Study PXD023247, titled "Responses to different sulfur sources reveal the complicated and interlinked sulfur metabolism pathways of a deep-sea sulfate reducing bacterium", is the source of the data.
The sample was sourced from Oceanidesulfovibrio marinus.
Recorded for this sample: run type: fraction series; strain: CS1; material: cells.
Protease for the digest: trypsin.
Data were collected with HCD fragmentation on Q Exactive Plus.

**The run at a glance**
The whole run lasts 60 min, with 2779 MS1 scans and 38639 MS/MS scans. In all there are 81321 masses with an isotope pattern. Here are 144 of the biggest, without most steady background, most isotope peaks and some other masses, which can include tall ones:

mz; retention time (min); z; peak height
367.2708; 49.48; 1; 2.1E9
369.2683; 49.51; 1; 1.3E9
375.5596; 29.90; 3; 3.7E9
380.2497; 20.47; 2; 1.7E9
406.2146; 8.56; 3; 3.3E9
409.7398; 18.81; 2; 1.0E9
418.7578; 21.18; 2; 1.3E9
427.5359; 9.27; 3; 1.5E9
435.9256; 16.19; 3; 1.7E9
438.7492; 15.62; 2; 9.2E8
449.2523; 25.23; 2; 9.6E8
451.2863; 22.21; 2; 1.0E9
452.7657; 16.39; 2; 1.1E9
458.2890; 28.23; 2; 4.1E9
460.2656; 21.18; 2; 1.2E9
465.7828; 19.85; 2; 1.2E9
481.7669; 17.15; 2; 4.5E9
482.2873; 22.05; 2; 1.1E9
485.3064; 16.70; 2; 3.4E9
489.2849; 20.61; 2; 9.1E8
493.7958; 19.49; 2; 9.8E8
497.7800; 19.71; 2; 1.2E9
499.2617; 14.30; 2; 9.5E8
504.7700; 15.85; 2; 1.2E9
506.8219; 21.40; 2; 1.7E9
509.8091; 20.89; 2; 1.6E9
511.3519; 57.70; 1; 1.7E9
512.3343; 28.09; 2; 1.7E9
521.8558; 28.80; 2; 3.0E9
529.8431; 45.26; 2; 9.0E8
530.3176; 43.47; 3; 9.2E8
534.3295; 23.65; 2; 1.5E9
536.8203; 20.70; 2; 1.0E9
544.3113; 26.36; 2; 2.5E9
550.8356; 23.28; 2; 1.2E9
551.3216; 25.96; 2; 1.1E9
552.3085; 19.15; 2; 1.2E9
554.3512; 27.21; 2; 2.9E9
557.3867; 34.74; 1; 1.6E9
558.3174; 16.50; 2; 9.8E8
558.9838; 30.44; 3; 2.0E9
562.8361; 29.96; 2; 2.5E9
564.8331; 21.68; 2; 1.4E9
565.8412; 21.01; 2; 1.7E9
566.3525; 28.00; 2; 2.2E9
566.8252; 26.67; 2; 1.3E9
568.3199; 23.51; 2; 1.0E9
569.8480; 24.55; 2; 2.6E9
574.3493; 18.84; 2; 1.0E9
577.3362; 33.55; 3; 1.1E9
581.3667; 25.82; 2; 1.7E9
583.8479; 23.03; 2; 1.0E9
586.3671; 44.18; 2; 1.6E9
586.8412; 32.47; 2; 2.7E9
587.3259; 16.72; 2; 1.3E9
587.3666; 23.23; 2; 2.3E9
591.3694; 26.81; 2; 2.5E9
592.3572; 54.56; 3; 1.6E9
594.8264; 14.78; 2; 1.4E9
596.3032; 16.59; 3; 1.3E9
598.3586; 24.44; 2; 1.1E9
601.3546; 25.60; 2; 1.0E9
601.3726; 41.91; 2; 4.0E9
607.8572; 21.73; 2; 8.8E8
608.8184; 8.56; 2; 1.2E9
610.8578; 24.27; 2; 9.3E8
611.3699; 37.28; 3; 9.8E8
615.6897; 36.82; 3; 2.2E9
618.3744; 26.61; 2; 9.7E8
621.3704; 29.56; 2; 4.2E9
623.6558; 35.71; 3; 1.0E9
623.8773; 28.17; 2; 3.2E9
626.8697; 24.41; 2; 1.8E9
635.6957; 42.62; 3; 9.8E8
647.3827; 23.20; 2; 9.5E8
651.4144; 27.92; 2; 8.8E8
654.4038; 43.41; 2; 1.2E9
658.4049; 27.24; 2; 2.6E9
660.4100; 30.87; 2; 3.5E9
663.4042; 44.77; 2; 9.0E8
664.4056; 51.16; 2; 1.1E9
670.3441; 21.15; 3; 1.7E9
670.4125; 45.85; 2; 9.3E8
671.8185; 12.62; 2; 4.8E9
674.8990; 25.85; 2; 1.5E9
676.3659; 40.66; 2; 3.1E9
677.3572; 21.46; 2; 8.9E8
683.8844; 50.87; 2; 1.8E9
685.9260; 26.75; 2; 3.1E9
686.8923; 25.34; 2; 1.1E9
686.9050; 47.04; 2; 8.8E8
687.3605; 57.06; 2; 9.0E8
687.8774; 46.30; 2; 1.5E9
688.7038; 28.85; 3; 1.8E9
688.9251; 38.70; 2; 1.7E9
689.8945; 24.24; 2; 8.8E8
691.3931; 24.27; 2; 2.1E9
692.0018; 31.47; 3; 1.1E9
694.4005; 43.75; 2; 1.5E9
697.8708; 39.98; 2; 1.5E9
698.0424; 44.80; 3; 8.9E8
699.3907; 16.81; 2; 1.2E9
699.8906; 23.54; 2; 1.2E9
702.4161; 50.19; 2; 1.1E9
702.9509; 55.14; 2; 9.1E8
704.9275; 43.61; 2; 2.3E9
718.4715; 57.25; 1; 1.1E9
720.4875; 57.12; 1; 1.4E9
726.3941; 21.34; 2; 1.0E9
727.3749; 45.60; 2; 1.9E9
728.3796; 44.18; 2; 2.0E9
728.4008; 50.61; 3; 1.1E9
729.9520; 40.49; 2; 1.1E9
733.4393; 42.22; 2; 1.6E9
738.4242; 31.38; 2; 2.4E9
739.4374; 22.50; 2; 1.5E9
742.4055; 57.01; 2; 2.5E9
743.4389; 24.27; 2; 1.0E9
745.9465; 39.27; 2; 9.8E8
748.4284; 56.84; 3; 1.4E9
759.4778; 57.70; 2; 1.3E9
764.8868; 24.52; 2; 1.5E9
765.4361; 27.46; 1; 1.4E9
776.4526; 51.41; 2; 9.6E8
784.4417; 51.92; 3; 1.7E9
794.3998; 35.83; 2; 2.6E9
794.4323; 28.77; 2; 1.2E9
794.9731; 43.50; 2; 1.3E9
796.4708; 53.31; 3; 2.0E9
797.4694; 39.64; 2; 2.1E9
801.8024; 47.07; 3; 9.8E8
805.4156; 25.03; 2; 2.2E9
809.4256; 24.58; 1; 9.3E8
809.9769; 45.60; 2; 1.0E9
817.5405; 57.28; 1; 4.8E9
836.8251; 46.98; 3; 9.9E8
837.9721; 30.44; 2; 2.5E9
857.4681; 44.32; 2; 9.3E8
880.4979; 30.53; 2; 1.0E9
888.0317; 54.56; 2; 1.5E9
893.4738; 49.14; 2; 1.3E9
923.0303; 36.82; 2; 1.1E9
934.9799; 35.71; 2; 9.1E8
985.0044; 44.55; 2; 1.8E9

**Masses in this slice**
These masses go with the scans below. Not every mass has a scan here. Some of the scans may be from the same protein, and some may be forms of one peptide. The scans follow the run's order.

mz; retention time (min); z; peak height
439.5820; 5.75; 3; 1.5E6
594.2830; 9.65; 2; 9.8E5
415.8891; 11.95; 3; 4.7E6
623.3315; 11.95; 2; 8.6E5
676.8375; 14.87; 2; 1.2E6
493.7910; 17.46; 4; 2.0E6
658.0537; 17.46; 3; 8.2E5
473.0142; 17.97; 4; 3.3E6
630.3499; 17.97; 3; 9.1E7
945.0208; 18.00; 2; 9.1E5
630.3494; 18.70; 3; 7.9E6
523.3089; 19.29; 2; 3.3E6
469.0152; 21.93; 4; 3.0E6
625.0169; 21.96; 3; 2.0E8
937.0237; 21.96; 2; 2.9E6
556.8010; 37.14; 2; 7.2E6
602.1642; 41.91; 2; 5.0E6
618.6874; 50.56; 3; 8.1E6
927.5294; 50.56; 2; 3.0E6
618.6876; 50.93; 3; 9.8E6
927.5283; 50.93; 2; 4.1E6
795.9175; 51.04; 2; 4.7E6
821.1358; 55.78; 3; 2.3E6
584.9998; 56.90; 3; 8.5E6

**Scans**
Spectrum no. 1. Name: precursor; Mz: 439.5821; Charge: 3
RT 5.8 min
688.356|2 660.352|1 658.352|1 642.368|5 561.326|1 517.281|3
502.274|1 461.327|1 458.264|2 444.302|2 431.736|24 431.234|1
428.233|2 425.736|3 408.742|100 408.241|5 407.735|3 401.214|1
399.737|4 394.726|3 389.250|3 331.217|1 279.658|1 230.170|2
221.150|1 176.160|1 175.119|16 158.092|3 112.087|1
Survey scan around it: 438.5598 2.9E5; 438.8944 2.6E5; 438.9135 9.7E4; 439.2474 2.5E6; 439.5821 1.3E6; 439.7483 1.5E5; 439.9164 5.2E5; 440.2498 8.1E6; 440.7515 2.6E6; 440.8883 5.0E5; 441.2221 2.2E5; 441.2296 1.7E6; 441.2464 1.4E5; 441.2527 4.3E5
First choice: (tmt)-RQSVTNPER selected as M+1
P(correct): 40%
Close rivals: another sequence or form, 60%
From: Chaperone protein DnaK (dnaK, A0A6P1ZEN0), if the peptide is right
Identified fragments:
imm(R-NH3): 112.087
y1-NH3: 158.092
y1: 175.119
whole tag: 230.170
y3: 401.214
b6²⁺: 458.264

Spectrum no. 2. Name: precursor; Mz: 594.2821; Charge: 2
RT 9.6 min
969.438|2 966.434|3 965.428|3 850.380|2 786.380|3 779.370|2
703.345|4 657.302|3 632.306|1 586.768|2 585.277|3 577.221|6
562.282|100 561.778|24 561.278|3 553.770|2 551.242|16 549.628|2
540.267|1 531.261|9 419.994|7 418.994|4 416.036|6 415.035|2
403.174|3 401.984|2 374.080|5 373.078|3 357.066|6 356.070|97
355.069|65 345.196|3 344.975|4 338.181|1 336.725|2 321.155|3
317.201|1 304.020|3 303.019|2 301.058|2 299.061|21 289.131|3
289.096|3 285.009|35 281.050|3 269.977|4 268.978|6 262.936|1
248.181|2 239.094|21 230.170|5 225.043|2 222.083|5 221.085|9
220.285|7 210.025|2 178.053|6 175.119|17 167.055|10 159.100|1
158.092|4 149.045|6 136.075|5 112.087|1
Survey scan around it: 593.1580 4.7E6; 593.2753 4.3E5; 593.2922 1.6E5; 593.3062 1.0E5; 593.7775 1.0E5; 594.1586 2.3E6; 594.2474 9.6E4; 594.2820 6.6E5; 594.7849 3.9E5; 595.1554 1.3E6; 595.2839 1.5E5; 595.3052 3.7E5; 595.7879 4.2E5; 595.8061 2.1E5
First choice: (tmt)-DADTAM(ox)YR
P(correct): 90%
From: EAL domain-containing protein (DQK91_00735, A0A6P1ZMG8)
Identified fragments:
imm(R-NH3): 112.087
imm(Y): 136.075
y1-NH3: 158.092
y1: 175.119
whole tag: 230.170
a1: 317.201
y2-NH3: 321.155
y2: 338.181
b1: 345.196
b3: 531.261
parent-CH4SO²⁺: 562.282
parent-H2O²⁺: 585.277
b4: 632.306
y5: 657.302
b5: 703.345
y7-CH4SO: 779.370
b6-CH4SO: 786.380
b6: 850.380

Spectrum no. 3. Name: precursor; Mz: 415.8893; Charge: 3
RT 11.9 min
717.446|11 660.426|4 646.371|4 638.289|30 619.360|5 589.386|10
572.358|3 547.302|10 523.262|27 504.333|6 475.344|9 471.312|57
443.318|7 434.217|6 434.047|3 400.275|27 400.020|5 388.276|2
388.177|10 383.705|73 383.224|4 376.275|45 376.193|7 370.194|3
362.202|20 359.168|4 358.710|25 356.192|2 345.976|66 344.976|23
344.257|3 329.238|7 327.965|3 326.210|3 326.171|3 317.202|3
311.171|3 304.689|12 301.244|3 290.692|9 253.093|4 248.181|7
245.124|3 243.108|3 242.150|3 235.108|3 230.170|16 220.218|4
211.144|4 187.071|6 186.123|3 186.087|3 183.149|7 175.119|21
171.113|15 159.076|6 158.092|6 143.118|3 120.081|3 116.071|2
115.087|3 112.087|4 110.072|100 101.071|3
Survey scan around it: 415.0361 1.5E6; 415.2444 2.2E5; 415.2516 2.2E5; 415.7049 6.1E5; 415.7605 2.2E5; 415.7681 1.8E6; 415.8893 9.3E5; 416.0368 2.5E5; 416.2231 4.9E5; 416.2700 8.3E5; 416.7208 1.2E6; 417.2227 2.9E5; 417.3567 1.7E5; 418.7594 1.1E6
First choice: (tmt)-VAAHDFNSR
P(correct): 99%
From: EAL domain-containing protein (DQK91_00735, A0A6P1ZMG8)
Identified fragments:
imm(H): 110.072
imm(R-NH3): 112.087
imm(F): 120.081
y1-NH3: 158.092
y1: 175.119
whole tag: 230.170
y2-NH3: 245.124
internal-HD: 253.093
a1: 301.244
b4²⁺: 304.689
b1: 329.238
y3-NH3: 359.168
b5²⁺: 362.202
y3: 376.193
y6²⁺: 388.177
b2: 400.275
a3: 443.318
b3: 471.312
y4: 523.262
y5: 638.289

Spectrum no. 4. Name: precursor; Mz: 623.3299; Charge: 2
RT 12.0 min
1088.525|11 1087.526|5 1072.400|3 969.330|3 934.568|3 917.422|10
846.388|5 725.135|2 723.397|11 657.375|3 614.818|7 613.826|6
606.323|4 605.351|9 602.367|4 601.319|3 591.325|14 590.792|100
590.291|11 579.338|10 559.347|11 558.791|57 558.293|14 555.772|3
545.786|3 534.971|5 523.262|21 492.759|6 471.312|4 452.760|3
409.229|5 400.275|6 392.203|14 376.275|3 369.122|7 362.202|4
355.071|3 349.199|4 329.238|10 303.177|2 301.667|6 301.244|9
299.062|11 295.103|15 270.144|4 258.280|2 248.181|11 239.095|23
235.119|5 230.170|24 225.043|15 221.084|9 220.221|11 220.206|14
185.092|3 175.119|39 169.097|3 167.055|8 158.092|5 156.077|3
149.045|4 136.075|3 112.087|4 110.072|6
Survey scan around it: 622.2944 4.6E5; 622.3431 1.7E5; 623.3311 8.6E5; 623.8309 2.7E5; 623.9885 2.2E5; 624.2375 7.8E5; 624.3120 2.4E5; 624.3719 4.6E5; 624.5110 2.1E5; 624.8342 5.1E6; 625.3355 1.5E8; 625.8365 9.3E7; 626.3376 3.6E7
The same neutral mass as scan 3, in a different charge state and at about the same time. Shared peaks include scan 3's b1, b2, b3, b5²⁺, y1 and y4.
First choice: (tmt)-VAAHDFNSR
P(correct): 98%
From: EAL domain-containing protein (DQK91_00735, A0A6P1ZMG8)
Identified fragments:
imm(H): 110.072
imm(R-NH3): 112.087
y1-NH3: 158.092
y1: 175.119
whole tag: 230.170
a1: 301.244
b1: 329.238
b5²⁺: 362.202
b2: 400.275
b3: 471.312
b7²⁺: 492.759
y4: 523.262
parent-NH3²⁺: 614.818
b5: 723.397
y7: 846.388
y8: 917.422

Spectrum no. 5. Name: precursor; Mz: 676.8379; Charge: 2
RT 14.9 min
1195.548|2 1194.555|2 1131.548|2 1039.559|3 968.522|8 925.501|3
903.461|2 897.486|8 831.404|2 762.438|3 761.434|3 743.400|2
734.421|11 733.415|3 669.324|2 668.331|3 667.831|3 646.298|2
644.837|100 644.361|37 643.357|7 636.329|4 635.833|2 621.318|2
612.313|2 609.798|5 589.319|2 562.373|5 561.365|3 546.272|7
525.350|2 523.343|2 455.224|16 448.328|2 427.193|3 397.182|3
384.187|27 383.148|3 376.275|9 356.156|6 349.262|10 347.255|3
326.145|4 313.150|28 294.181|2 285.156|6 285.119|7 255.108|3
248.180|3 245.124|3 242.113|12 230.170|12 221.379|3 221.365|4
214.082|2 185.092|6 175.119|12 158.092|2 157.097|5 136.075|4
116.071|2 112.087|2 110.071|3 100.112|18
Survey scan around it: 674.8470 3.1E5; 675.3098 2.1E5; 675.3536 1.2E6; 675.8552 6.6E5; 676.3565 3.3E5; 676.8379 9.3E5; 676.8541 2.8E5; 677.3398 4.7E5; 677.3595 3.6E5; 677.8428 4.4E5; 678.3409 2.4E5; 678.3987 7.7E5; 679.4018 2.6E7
First choice: (tmt)-SNDEVGM(ox)LSR
P(correct): 40%
Close rivals: another sequence or form, 60%
From: EAL domain-containing protein (DQK91_00735, A0A6P1ZMG8), if the peptide is right
Identified fragments:
imm(R-NH3): 112.087
y1-NH3: 158.092
y1: 175.119
whole tag: 230.170
y2-NH3: 245.124
b3: 546.272
parent-CH4SO²⁺: 644.837
parent-H2O²⁺: 667.831
parent-NH3²⁺: 668.331
y7-CH4SO: 743.400
b6: 831.404

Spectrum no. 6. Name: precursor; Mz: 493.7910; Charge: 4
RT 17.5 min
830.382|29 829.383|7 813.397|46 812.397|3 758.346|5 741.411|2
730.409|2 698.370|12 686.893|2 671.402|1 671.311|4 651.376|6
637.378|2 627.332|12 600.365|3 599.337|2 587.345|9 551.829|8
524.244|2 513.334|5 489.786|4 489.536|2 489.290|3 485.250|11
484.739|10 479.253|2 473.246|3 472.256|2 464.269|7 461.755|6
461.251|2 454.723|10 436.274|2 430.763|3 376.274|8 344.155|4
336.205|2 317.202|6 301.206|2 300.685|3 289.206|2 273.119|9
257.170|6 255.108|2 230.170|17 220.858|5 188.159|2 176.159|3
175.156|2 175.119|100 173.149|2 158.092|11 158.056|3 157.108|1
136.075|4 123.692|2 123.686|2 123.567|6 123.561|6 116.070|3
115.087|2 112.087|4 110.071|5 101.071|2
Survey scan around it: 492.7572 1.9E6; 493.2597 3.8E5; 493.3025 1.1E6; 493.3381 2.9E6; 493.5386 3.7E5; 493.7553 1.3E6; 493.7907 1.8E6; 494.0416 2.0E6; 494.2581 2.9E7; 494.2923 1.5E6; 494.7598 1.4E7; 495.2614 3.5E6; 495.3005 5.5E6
First choice: (tmt)-K(tmt)ASDELAQASHK(tmt)
P(correct): 90%
From: Chaperone protein DnaK (dnaK, A0A6P1ZEN0)
Identified fragments:
imm(Q): 101.071
imm(H): 110.071
whole tag: 230.170
y2²⁺: 257.170
y3²⁺: 300.685
y4²⁺: 336.205
y1: 376.274
b4²⁺: 430.763
parent-H2O⁴⁺: 489.290
parent-NH3⁴⁺: 489.536
parent-NH3⁴⁺+i: 489.786
y2: 513.334
b6²⁺: 551.829
b7²⁺: 587.345
y3: 600.365
b8²⁺: 651.376
y4: 671.402
b9²⁺: 686.893
b10²⁺: 730.409

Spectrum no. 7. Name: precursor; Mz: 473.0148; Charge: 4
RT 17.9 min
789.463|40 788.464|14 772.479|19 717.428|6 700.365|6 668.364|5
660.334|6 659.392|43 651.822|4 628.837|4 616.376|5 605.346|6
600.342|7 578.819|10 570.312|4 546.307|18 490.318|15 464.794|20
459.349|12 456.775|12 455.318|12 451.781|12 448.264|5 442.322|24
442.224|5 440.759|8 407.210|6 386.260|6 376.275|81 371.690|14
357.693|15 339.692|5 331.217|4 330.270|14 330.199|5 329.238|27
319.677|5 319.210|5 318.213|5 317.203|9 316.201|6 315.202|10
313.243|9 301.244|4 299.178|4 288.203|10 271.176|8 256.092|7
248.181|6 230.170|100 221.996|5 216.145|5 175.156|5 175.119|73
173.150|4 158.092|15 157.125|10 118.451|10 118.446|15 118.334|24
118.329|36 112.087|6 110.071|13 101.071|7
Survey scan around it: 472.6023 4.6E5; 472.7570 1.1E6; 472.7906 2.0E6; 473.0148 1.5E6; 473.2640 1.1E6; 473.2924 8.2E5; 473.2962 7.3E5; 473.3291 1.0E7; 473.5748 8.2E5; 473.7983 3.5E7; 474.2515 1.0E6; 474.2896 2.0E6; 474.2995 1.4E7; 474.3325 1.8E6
First choice: (tmt)-VLQGERPM(ox)AGDNK(tmt)
P(correct): 98%
From: Chaperone protein DnaK (dnaK, A0A6P1ZEN0)
Identified fragments:
imm(Q): 101.071
imm(R-NH3): 112.087
whole tag: 230.170
a1: 301.244
b1: 329.238
y1: 376.275
b2: 442.322
b6-NH3²⁺: 448.264
b6²⁺: 456.775
y2: 490.318
b8-NH3²⁺: 570.312
b8²⁺: 578.819
y3: 605.346
y10-NH3²⁺: 651.822
y10²⁺: 660.334
b11²⁺: 700.365

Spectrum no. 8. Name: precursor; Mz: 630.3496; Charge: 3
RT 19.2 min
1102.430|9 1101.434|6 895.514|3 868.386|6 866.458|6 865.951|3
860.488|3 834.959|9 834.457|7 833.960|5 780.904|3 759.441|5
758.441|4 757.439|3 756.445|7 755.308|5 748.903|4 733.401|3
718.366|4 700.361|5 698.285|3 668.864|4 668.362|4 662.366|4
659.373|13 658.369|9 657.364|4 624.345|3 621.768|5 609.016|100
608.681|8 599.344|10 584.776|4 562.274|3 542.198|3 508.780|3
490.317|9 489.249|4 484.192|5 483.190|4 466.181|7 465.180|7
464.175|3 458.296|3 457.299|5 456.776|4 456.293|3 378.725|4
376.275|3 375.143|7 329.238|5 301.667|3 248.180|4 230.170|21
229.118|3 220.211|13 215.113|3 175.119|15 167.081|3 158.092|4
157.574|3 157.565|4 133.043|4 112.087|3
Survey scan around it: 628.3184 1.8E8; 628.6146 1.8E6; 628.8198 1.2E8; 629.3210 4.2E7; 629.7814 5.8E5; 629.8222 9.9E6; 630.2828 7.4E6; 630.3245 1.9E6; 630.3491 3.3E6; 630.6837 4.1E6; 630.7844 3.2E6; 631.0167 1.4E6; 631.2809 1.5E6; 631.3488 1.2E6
Same neutral mass as scan 7, in a different charge state. Shared peaks include scan 7's b1, b6²⁺, b11²⁺, y1 and y2.
First choice: (tmt)-VLQGERPM(ox)AGDNK(tmt)
P(correct): 85%
Close rivals: another sequence or form, 15%
From: Chaperone protein DnaK (dnaK, A0A6P1ZEN0)
Identified fragments:
imm(R-NH3): 112.087
whole tag: 230.170
b1: 329.238
y1: 376.275
b6²⁺: 456.776
y7²⁺: 489.249
y2: 490.317
parent-CH4SO³⁺: 609.016
parent-H2O³⁺: 624.345
y4: 662.366
b11²⁺: 700.361
y5: 733.401
y12-CH4SO²⁺: 748.903
b5: 756.445
y12²⁺: 780.904
b6-NH3: 895.514

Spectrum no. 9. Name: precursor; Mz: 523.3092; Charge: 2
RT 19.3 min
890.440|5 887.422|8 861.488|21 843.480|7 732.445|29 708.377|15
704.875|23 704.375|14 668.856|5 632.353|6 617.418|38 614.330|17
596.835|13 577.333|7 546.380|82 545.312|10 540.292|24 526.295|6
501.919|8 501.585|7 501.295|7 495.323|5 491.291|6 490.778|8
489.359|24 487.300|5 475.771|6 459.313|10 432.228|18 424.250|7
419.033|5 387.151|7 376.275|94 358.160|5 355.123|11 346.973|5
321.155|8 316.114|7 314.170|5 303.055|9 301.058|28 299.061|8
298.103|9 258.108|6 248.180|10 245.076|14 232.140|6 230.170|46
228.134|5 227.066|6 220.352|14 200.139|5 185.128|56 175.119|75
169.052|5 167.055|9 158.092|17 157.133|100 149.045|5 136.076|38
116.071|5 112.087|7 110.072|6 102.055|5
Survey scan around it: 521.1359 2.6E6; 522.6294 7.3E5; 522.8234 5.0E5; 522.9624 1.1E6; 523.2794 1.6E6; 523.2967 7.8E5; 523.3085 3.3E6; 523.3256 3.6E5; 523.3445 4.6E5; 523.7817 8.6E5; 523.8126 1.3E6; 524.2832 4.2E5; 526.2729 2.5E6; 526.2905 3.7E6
First choice: AIEDAGLK(tmt)
P(correct): 99%
From: Chaperone protein DnaK (dnaK, A0A6P1ZEN0)
Identified fragments:
imm(E): 102.055
a2: 157.133
b2: 185.128
internal-ED-H2O: 227.066
whole tag: 230.170
internal-ED: 245.076
internal-EDA-H2O: 298.103
b3: 314.170
internal-EDA: 316.114
internal-IED: 358.160
y1: 376.275
y2: 489.359
y3: 546.380
y4: 617.418
y5: 732.445
y6-H2O: 843.480
y6: 861.488

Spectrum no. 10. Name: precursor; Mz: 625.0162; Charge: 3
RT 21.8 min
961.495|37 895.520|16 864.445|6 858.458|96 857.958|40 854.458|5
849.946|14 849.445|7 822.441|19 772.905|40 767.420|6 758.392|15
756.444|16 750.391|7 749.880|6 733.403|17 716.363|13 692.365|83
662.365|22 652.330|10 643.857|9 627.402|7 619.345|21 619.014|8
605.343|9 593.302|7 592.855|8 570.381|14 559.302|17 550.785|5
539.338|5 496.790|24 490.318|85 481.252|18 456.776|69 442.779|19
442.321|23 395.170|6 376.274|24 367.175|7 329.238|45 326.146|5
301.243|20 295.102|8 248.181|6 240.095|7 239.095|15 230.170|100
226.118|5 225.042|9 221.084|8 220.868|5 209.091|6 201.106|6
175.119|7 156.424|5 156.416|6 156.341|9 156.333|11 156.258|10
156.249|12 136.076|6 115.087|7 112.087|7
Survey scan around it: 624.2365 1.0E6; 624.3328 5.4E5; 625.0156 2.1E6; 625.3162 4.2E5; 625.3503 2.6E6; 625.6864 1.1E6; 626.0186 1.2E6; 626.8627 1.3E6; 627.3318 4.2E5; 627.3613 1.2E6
Against scan 8, the neutral mass is about 16.00 Da lighter. Recurring here: that scan's b1, b5, b6²⁺, y1, y2, y4 and y5. Moved by the same mass, divided by the ion's charge: scan 8's b11²⁺ to 692.365, y7²⁺ to 481.252, y12²⁺ to 772.905.
First choice: (tmt)-VLQGERPMAGDNK(tmt)
P(correct): 99%
From: Chaperone protein DnaK (dnaK, A0A6P1ZEN0)
Identified fragments:
imm(R-NH3): 112.087
whole tag: 230.170
a1: 301.243
b1: 329.238
y1: 376.274
b2: 442.321
b6²⁺: 456.776
y7²⁺: 481.252
y2: 490.318
b7-NH3²⁺: 496.790
y8-NH3²⁺: 550.785
y8²⁺: 559.302
b3: 570.381
y3: 605.343
parent-H2O³⁺: 619.014
parent-NH3³⁺: 619.345
b4: 627.402
y10²⁺: 652.330
y4: 662.365
b11²⁺: 692.365
y11²⁺: 716.363
y5: 733.403
b5: 756.444
y12²⁺: 772.905
y6: 864.445
b6-NH3: 895.520
y7: 961.495

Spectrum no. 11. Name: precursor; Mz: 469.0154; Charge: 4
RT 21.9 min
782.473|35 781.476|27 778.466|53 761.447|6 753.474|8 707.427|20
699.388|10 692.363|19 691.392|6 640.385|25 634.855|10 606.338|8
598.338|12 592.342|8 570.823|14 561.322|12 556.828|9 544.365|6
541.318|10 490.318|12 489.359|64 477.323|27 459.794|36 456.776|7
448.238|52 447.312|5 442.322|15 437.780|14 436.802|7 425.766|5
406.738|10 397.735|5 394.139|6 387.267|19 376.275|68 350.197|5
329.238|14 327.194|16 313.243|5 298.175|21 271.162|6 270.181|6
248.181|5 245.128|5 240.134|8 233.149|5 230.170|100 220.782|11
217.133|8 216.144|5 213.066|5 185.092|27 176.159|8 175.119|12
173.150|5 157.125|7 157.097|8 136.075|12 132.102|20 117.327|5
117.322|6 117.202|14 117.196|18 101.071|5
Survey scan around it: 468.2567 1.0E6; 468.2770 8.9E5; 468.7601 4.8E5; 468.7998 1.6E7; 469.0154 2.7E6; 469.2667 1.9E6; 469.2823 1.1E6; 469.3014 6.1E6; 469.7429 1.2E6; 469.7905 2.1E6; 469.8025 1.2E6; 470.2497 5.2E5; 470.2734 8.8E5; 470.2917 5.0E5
Same neutral mass as scan 10, at another charge and at about the same time. Recurring here: scan 10's b1, b2, b6²⁺, b11²⁺, y1 and y2.
First choice: (tmt)-VLQGERPMAGDNK(tmt)
P(correct): 99%
From: Chaperone protein DnaK (dnaK, A0A6P1ZEN0)
Identified fragments:
imm(Q): 101.071
whole tag: 230.170
b1: 329.238
y1: 376.275
b2: 442.322
b6²⁺: 456.776
y2: 490.318
b8²⁺: 570.823
b9²⁺: 606.338
b10²⁺: 634.855
b11²⁺: 692.363

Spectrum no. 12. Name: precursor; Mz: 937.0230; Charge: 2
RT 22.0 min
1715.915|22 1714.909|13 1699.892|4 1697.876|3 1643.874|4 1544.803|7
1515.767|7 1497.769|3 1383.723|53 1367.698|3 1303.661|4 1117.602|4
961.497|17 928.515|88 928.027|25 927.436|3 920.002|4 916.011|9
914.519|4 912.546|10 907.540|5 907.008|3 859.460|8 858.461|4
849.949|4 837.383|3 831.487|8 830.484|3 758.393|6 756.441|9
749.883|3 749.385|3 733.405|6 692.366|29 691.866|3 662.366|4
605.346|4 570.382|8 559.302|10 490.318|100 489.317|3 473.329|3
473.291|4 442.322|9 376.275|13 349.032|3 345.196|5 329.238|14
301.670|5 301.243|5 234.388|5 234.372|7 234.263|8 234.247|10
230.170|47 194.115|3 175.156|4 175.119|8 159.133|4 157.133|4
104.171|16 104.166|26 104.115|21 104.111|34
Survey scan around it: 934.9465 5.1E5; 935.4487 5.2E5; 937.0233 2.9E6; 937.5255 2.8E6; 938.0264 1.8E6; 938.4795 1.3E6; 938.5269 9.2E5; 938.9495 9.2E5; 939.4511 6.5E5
The same neutral mass as scan 11, in a different charge state and at about the same time. The peaks in common include scan 11's b1, b2, b11²⁺, y1 and y2.
First choice: (tmt)-VLQGERPMAGDNK(tmt)
P(correct): 99%
From: Chaperone protein DnaK (dnaK, A0A6P1ZEN0)
Identified fragments:
whole tag: 230.170
a1: 301.243
b1: 329.238
y1: 376.275
b2: 442.322
y2-NH3: 473.291
y2: 490.318
y8²⁺: 559.302
b3: 570.382
y3: 605.346
y4: 662.366
b11²⁺: 692.366
y5: 733.405
b12²⁺: 749.385
b12²⁺+i: 749.883
b5: 756.441
b6: 912.546
parent-NH3²⁺: 928.515
y7: 961.497
y8: 1117.602
y10: 1303.661
b11: 1383.723
b12: 1497.769
y12: 1544.803

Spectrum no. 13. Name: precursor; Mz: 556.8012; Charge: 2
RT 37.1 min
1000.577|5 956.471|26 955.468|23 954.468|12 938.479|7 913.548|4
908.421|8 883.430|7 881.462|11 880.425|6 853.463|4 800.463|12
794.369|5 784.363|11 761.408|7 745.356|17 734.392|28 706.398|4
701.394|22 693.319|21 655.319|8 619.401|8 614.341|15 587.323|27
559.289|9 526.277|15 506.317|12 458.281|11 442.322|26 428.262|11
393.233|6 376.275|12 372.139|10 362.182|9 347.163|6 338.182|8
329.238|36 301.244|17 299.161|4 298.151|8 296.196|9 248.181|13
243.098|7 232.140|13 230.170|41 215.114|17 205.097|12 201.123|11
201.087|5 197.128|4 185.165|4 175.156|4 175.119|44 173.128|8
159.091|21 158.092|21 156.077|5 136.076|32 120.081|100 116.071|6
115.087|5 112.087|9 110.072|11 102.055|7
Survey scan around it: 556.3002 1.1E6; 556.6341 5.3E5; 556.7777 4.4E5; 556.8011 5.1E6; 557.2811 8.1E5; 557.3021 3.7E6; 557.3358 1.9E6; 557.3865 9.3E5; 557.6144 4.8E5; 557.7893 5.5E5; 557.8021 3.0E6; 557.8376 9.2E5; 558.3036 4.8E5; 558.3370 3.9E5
First choice: (tmt)-VQ(deam)EFFGR
P(correct): 99%
From: Chaperone protein DnaK (dnaK, A0A6P1ZEN0)
Identified fragments:
imm(E): 102.055
imm(R-NH3): 112.087
imm(F): 120.081
y1-NH3: 158.092
y1: 175.119
internal-FG: 205.097
y2-NH3: 215.114
whole tag: 230.170
y2: 232.140
a1: 301.244
b1: 329.238
y3-NH3: 362.182
b2: 458.281
y4: 526.277
b3: 587.323
y5: 655.319
a4: 706.398
b4: 734.392
y6: 784.363
a5: 853.463
b5: 881.462
b6: 938.479

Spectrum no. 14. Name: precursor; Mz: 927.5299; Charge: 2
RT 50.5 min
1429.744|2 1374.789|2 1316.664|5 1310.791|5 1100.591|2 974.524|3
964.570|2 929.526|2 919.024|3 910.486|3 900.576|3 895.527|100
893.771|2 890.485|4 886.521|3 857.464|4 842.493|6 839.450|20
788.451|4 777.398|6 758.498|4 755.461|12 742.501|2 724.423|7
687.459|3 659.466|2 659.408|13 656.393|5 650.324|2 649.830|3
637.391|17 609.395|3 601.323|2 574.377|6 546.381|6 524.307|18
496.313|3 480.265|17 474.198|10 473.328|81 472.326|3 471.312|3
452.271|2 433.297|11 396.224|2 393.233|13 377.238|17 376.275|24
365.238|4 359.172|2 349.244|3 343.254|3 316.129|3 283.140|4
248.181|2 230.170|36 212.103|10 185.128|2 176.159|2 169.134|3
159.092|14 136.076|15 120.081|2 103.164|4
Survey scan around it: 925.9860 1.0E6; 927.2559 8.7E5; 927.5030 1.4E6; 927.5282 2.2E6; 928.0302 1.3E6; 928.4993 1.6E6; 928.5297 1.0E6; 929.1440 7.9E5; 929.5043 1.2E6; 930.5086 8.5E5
First choice: (tmt)-YSPAEISAM(ox)ILGK(tmt)
P(correct): 99%
From: Chaperone protein DnaK (dnaK, A0A6P1ZEN0)
Identified fragments:
imm(Y): 136.076
whole tag: 230.170
a1: 365.238
y1: 376.275
b1: 393.233
y2: 433.297
a2: 452.271
b2: 480.265
y3: 546.381
y4: 659.466
y5-CH4SO: 742.501
b5: 777.398
b6: 890.485
parent-CH4SO²⁺: 895.527
y7-CH4SO: 900.576
y7: 964.570
y11-CH4SO: 1310.791
y11: 1374.789
Probable second peptide in the scan: (tmt)-LQANVSSGNTDLYTDWEWPK(tmt), charge 3, m/z 928.14; its peaks: b2 471.312, y2 473.328, b4 656.393, y3 659.408, b5 755.461, y4 788.451, b6 842.493, b7 929.526, y5 974.524, b9 1100.591, b11 1316.664, b12 1429.744

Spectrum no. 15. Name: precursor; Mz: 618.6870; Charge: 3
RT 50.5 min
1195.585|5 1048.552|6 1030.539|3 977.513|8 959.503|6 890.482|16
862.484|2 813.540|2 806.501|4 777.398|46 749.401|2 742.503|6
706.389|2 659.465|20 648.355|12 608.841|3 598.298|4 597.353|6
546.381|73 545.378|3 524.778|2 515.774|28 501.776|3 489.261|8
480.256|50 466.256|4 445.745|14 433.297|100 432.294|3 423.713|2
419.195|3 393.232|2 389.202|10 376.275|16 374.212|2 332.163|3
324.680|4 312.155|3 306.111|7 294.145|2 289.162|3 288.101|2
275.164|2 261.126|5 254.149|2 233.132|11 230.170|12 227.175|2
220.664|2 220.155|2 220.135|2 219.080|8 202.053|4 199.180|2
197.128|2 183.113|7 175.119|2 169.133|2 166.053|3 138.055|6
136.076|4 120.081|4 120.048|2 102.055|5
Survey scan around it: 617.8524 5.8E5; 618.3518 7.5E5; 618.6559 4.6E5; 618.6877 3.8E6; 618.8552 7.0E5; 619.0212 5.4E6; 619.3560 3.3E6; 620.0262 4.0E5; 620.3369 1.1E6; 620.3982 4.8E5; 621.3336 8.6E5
The same neutral mass as scan 14, at another charge and at about the same time. Recurring here: that scan's b1, b5, b6, y1, y2, y3 and y4.
First choice: (tmt)-YSPAEISAM(ox)ILGK(tmt)
P(correct): 99%
From: Chaperone protein DnaK (dnaK, A0A6P1ZEN0)
Identified fragments:
imm(E): 102.055
imm(Y): 136.076
internal-IL-CO: 199.180
internal-AM(ox): 219.080
internal-IL: 227.175
whole tag: 230.170
internal-M(ox)I-CO: 233.132
internal-M(ox)I: 261.126
internal-SAM(ox)-H2O: 288.101
internal-SAM(ox): 306.111
internal-AM(ox)I: 332.163
internal-M(ox)IL: 374.212
y1: 376.275
b1: 393.232
internal-ISAM(ox): 419.195
y2: 433.297
y3: 546.381
parent-CH4SO³⁺: 597.353
b4: 648.355
y4: 659.465
y5-CH4SO: 742.503
a5: 749.401
b5: 777.398
y5: 806.501
y6-CH4SO: 813.540
a6: 862.484
b6: 890.482
b7-H2O: 959.503
b7: 977.513
b8-H2O: 1030.539
b8: 1048.552
b9: 1195.585

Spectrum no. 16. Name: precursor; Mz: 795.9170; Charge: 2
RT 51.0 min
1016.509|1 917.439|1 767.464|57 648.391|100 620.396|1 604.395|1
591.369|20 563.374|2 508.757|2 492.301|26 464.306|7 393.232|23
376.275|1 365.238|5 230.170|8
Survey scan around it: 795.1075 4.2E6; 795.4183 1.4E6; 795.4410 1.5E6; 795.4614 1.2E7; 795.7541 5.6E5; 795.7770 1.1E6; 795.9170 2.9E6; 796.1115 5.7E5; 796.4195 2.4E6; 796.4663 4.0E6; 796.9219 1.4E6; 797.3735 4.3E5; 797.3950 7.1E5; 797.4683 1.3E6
First choice: (tmt)-NSEIDEVVLVGGM
P(correct): 60%
Close rivals: another sequence or form, 40%
From: Chaperone protein DnaK (dnaK, A0A6P1ZEN0), if the peptide is right
Identified fragments:
whole tag: 230.170
b6: 917.439
b7: 1016.509

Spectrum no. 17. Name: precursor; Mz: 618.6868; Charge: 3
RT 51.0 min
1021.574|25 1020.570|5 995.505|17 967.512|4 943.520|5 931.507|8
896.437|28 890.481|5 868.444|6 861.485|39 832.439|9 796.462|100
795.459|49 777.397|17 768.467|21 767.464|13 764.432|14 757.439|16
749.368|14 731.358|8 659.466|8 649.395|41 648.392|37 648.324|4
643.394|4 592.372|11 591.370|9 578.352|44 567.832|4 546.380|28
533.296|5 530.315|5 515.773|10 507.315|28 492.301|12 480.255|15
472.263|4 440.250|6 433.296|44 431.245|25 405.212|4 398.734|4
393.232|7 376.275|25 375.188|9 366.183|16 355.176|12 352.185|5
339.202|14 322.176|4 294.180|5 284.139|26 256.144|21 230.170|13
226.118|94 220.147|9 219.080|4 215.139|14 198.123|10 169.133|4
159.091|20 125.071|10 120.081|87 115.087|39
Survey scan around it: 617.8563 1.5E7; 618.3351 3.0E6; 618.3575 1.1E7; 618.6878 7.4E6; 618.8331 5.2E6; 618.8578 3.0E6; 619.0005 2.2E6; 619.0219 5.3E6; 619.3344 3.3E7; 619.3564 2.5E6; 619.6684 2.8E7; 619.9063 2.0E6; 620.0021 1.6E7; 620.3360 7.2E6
The same precursor as scan 15. Shared peaks include scan 15's b1, b5, b6, y1, y2, y3 and y4.
First choice: (tmt)-YSPAEISAM(ox)ILGK(tmt)
P(correct): 90%
From: Chaperone protein DnaK (dnaK, A0A6P1ZEN0)
Identified fragments:
whole tag: 230.170
y1: 376.275
b1: 393.232
y2: 433.296
y3: 546.380
y4: 659.466
b5: 777.397
b6: 890.481

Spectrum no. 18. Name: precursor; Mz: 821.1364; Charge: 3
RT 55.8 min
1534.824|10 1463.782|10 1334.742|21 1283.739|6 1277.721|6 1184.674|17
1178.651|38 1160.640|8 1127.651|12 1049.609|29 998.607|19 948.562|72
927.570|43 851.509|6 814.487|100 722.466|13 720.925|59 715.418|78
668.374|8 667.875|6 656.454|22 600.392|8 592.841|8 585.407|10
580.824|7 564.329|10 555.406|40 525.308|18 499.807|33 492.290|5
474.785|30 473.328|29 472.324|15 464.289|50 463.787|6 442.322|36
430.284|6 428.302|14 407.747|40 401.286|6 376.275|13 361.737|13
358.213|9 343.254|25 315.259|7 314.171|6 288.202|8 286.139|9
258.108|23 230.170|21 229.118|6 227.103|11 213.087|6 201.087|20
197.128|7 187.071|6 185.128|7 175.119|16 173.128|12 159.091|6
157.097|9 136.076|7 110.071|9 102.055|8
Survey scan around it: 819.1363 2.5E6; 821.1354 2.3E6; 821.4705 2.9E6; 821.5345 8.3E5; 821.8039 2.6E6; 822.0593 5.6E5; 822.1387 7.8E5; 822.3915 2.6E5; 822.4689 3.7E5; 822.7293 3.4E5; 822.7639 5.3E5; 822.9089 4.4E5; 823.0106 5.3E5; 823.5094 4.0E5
First choice: (tmt)-SLGLDVIAEGVETPEHLALLR
P(correct): 98%
From: EAL domain-containing protein (DQK91_00735, A0A6P1ZMG8)
Identified fragments:
imm(E): 102.055
imm(H): 110.071
internal-GV: 157.097
y1: 175.119
internal-IA: 185.128
internal-EG: 187.071
internal-AE: 201.087
internal-PE: 227.103
internal-LD: 229.118
whole tag: 230.170
internal-AEG: 258.108
internal-GLD: 286.139
y2: 288.202
internal-IAE: 314.171
y6²⁺: 361.737
y3: 401.286
b2: 430.284
y4: 472.324
y8²⁺: 474.785
y9²⁺: 525.308
y10-H2O²⁺: 580.824
y5: 585.407
b4: 600.392
y12²⁺: 667.875
y12²⁺+i: 668.374
b5: 715.418
y6: 722.466
b6: 814.487
y7: 851.509
b7: 927.570
y8: 948.562
b8: 998.607
y9: 1049.609
b9: 1127.651
y10-H2O: 1160.640
y10: 1178.651
b10: 1184.674
y11: 1277.721
b11: 1283.739
y12: 1334.742
y13: 1463.782
y14: 1534.824

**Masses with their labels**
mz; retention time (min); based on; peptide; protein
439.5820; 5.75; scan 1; (tmt)-RQSVTNPER selected as M+1 (only a guess); dnaK, if the peptide is right
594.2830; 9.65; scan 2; (tmt)-DADTAM(ox)YR; EAL domain-containing protein (A0A6P1ZMG8)
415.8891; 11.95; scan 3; (tmt)-VAAHDFNSR; EAL domain-containing protein (A0A6P1ZMG8)
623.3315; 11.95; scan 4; (tmt)-VAAHDFNSR; EAL domain-containing protein (A0A6P1ZMG8)
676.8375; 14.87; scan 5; (tmt)-SNDEVGM(ox)LSR (only a guess); EAL domain-containing protein (A0A6P1ZMG8), if the peptide is right
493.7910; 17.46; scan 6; (tmt)-K(tmt)ASDELAQASHK(tmt); dnaK
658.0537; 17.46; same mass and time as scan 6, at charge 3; (tmt)-K(tmt)ASDELAQASHK(tmt); dnaK
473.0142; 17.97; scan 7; (tmt)-VLQGERPM(ox)AGDNK(tmt); dnaK
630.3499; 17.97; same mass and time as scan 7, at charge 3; (tmt)-VLQGERPM(ox)AGDNK(tmt); dnaK
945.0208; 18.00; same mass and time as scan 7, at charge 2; (tmt)-VLQGERPM(ox)AGDNK(tmt); dnaK
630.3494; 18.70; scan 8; (tmt)-VLQGERPM(ox)AGDNK(tmt); dnaK
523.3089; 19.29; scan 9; AIEDAGLK(tmt); dnaK
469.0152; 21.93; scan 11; (tmt)-VLQGERPMAGDNK(tmt); dnaK
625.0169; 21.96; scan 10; (tmt)-VLQGERPMAGDNK(tmt); dnaK
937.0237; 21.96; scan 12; (tmt)-VLQGERPMAGDNK(tmt); dnaK
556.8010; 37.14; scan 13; (tmt)-VQ(deam)EFFGR; dnaK
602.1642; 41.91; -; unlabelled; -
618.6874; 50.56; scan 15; (tmt)-YSPAEISAM(ox)ILGK(tmt); dnaK
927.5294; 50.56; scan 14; (tmt)-YSPAEISAM(ox)ILGK(tmt); dnaK
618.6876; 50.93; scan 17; (tmt)-YSPAEISAM(ox)ILGK(tmt); dnaK
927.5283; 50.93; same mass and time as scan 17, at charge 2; (tmt)-YSPAEISAM(ox)ILGK(tmt); dnaK
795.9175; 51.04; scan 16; (tmt)-NSEIDEVVLVGGM (uncertain); dnaK, if the peptide is right
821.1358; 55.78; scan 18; (tmt)-SLGLDVIAEGVETPEHLALLR; EAL domain-containing protein (A0A6P1ZMG8)
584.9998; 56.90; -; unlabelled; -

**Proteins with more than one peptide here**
- Scans 2, 3, 4 and 18: 3 peptides of EAL domain-containing protein (DQK91_00735, A0A6P1ZMG8). These scans cover residues 245-253, 732-739 and 974-994 of its 1028 residues. Scan 5 may belong here too.
- Scans 6, 7, 8, 9, 10, 11, 12, 13, 14, 15 and 17: 5 peptides of Chaperone protein DnaK (dnaK, A0A6P1ZEN0). These scans cover residues 109-121, 317-324, 347-353, 434-446 and 580-591 of its 638 residues. Scans 1 and 16 may belong here too.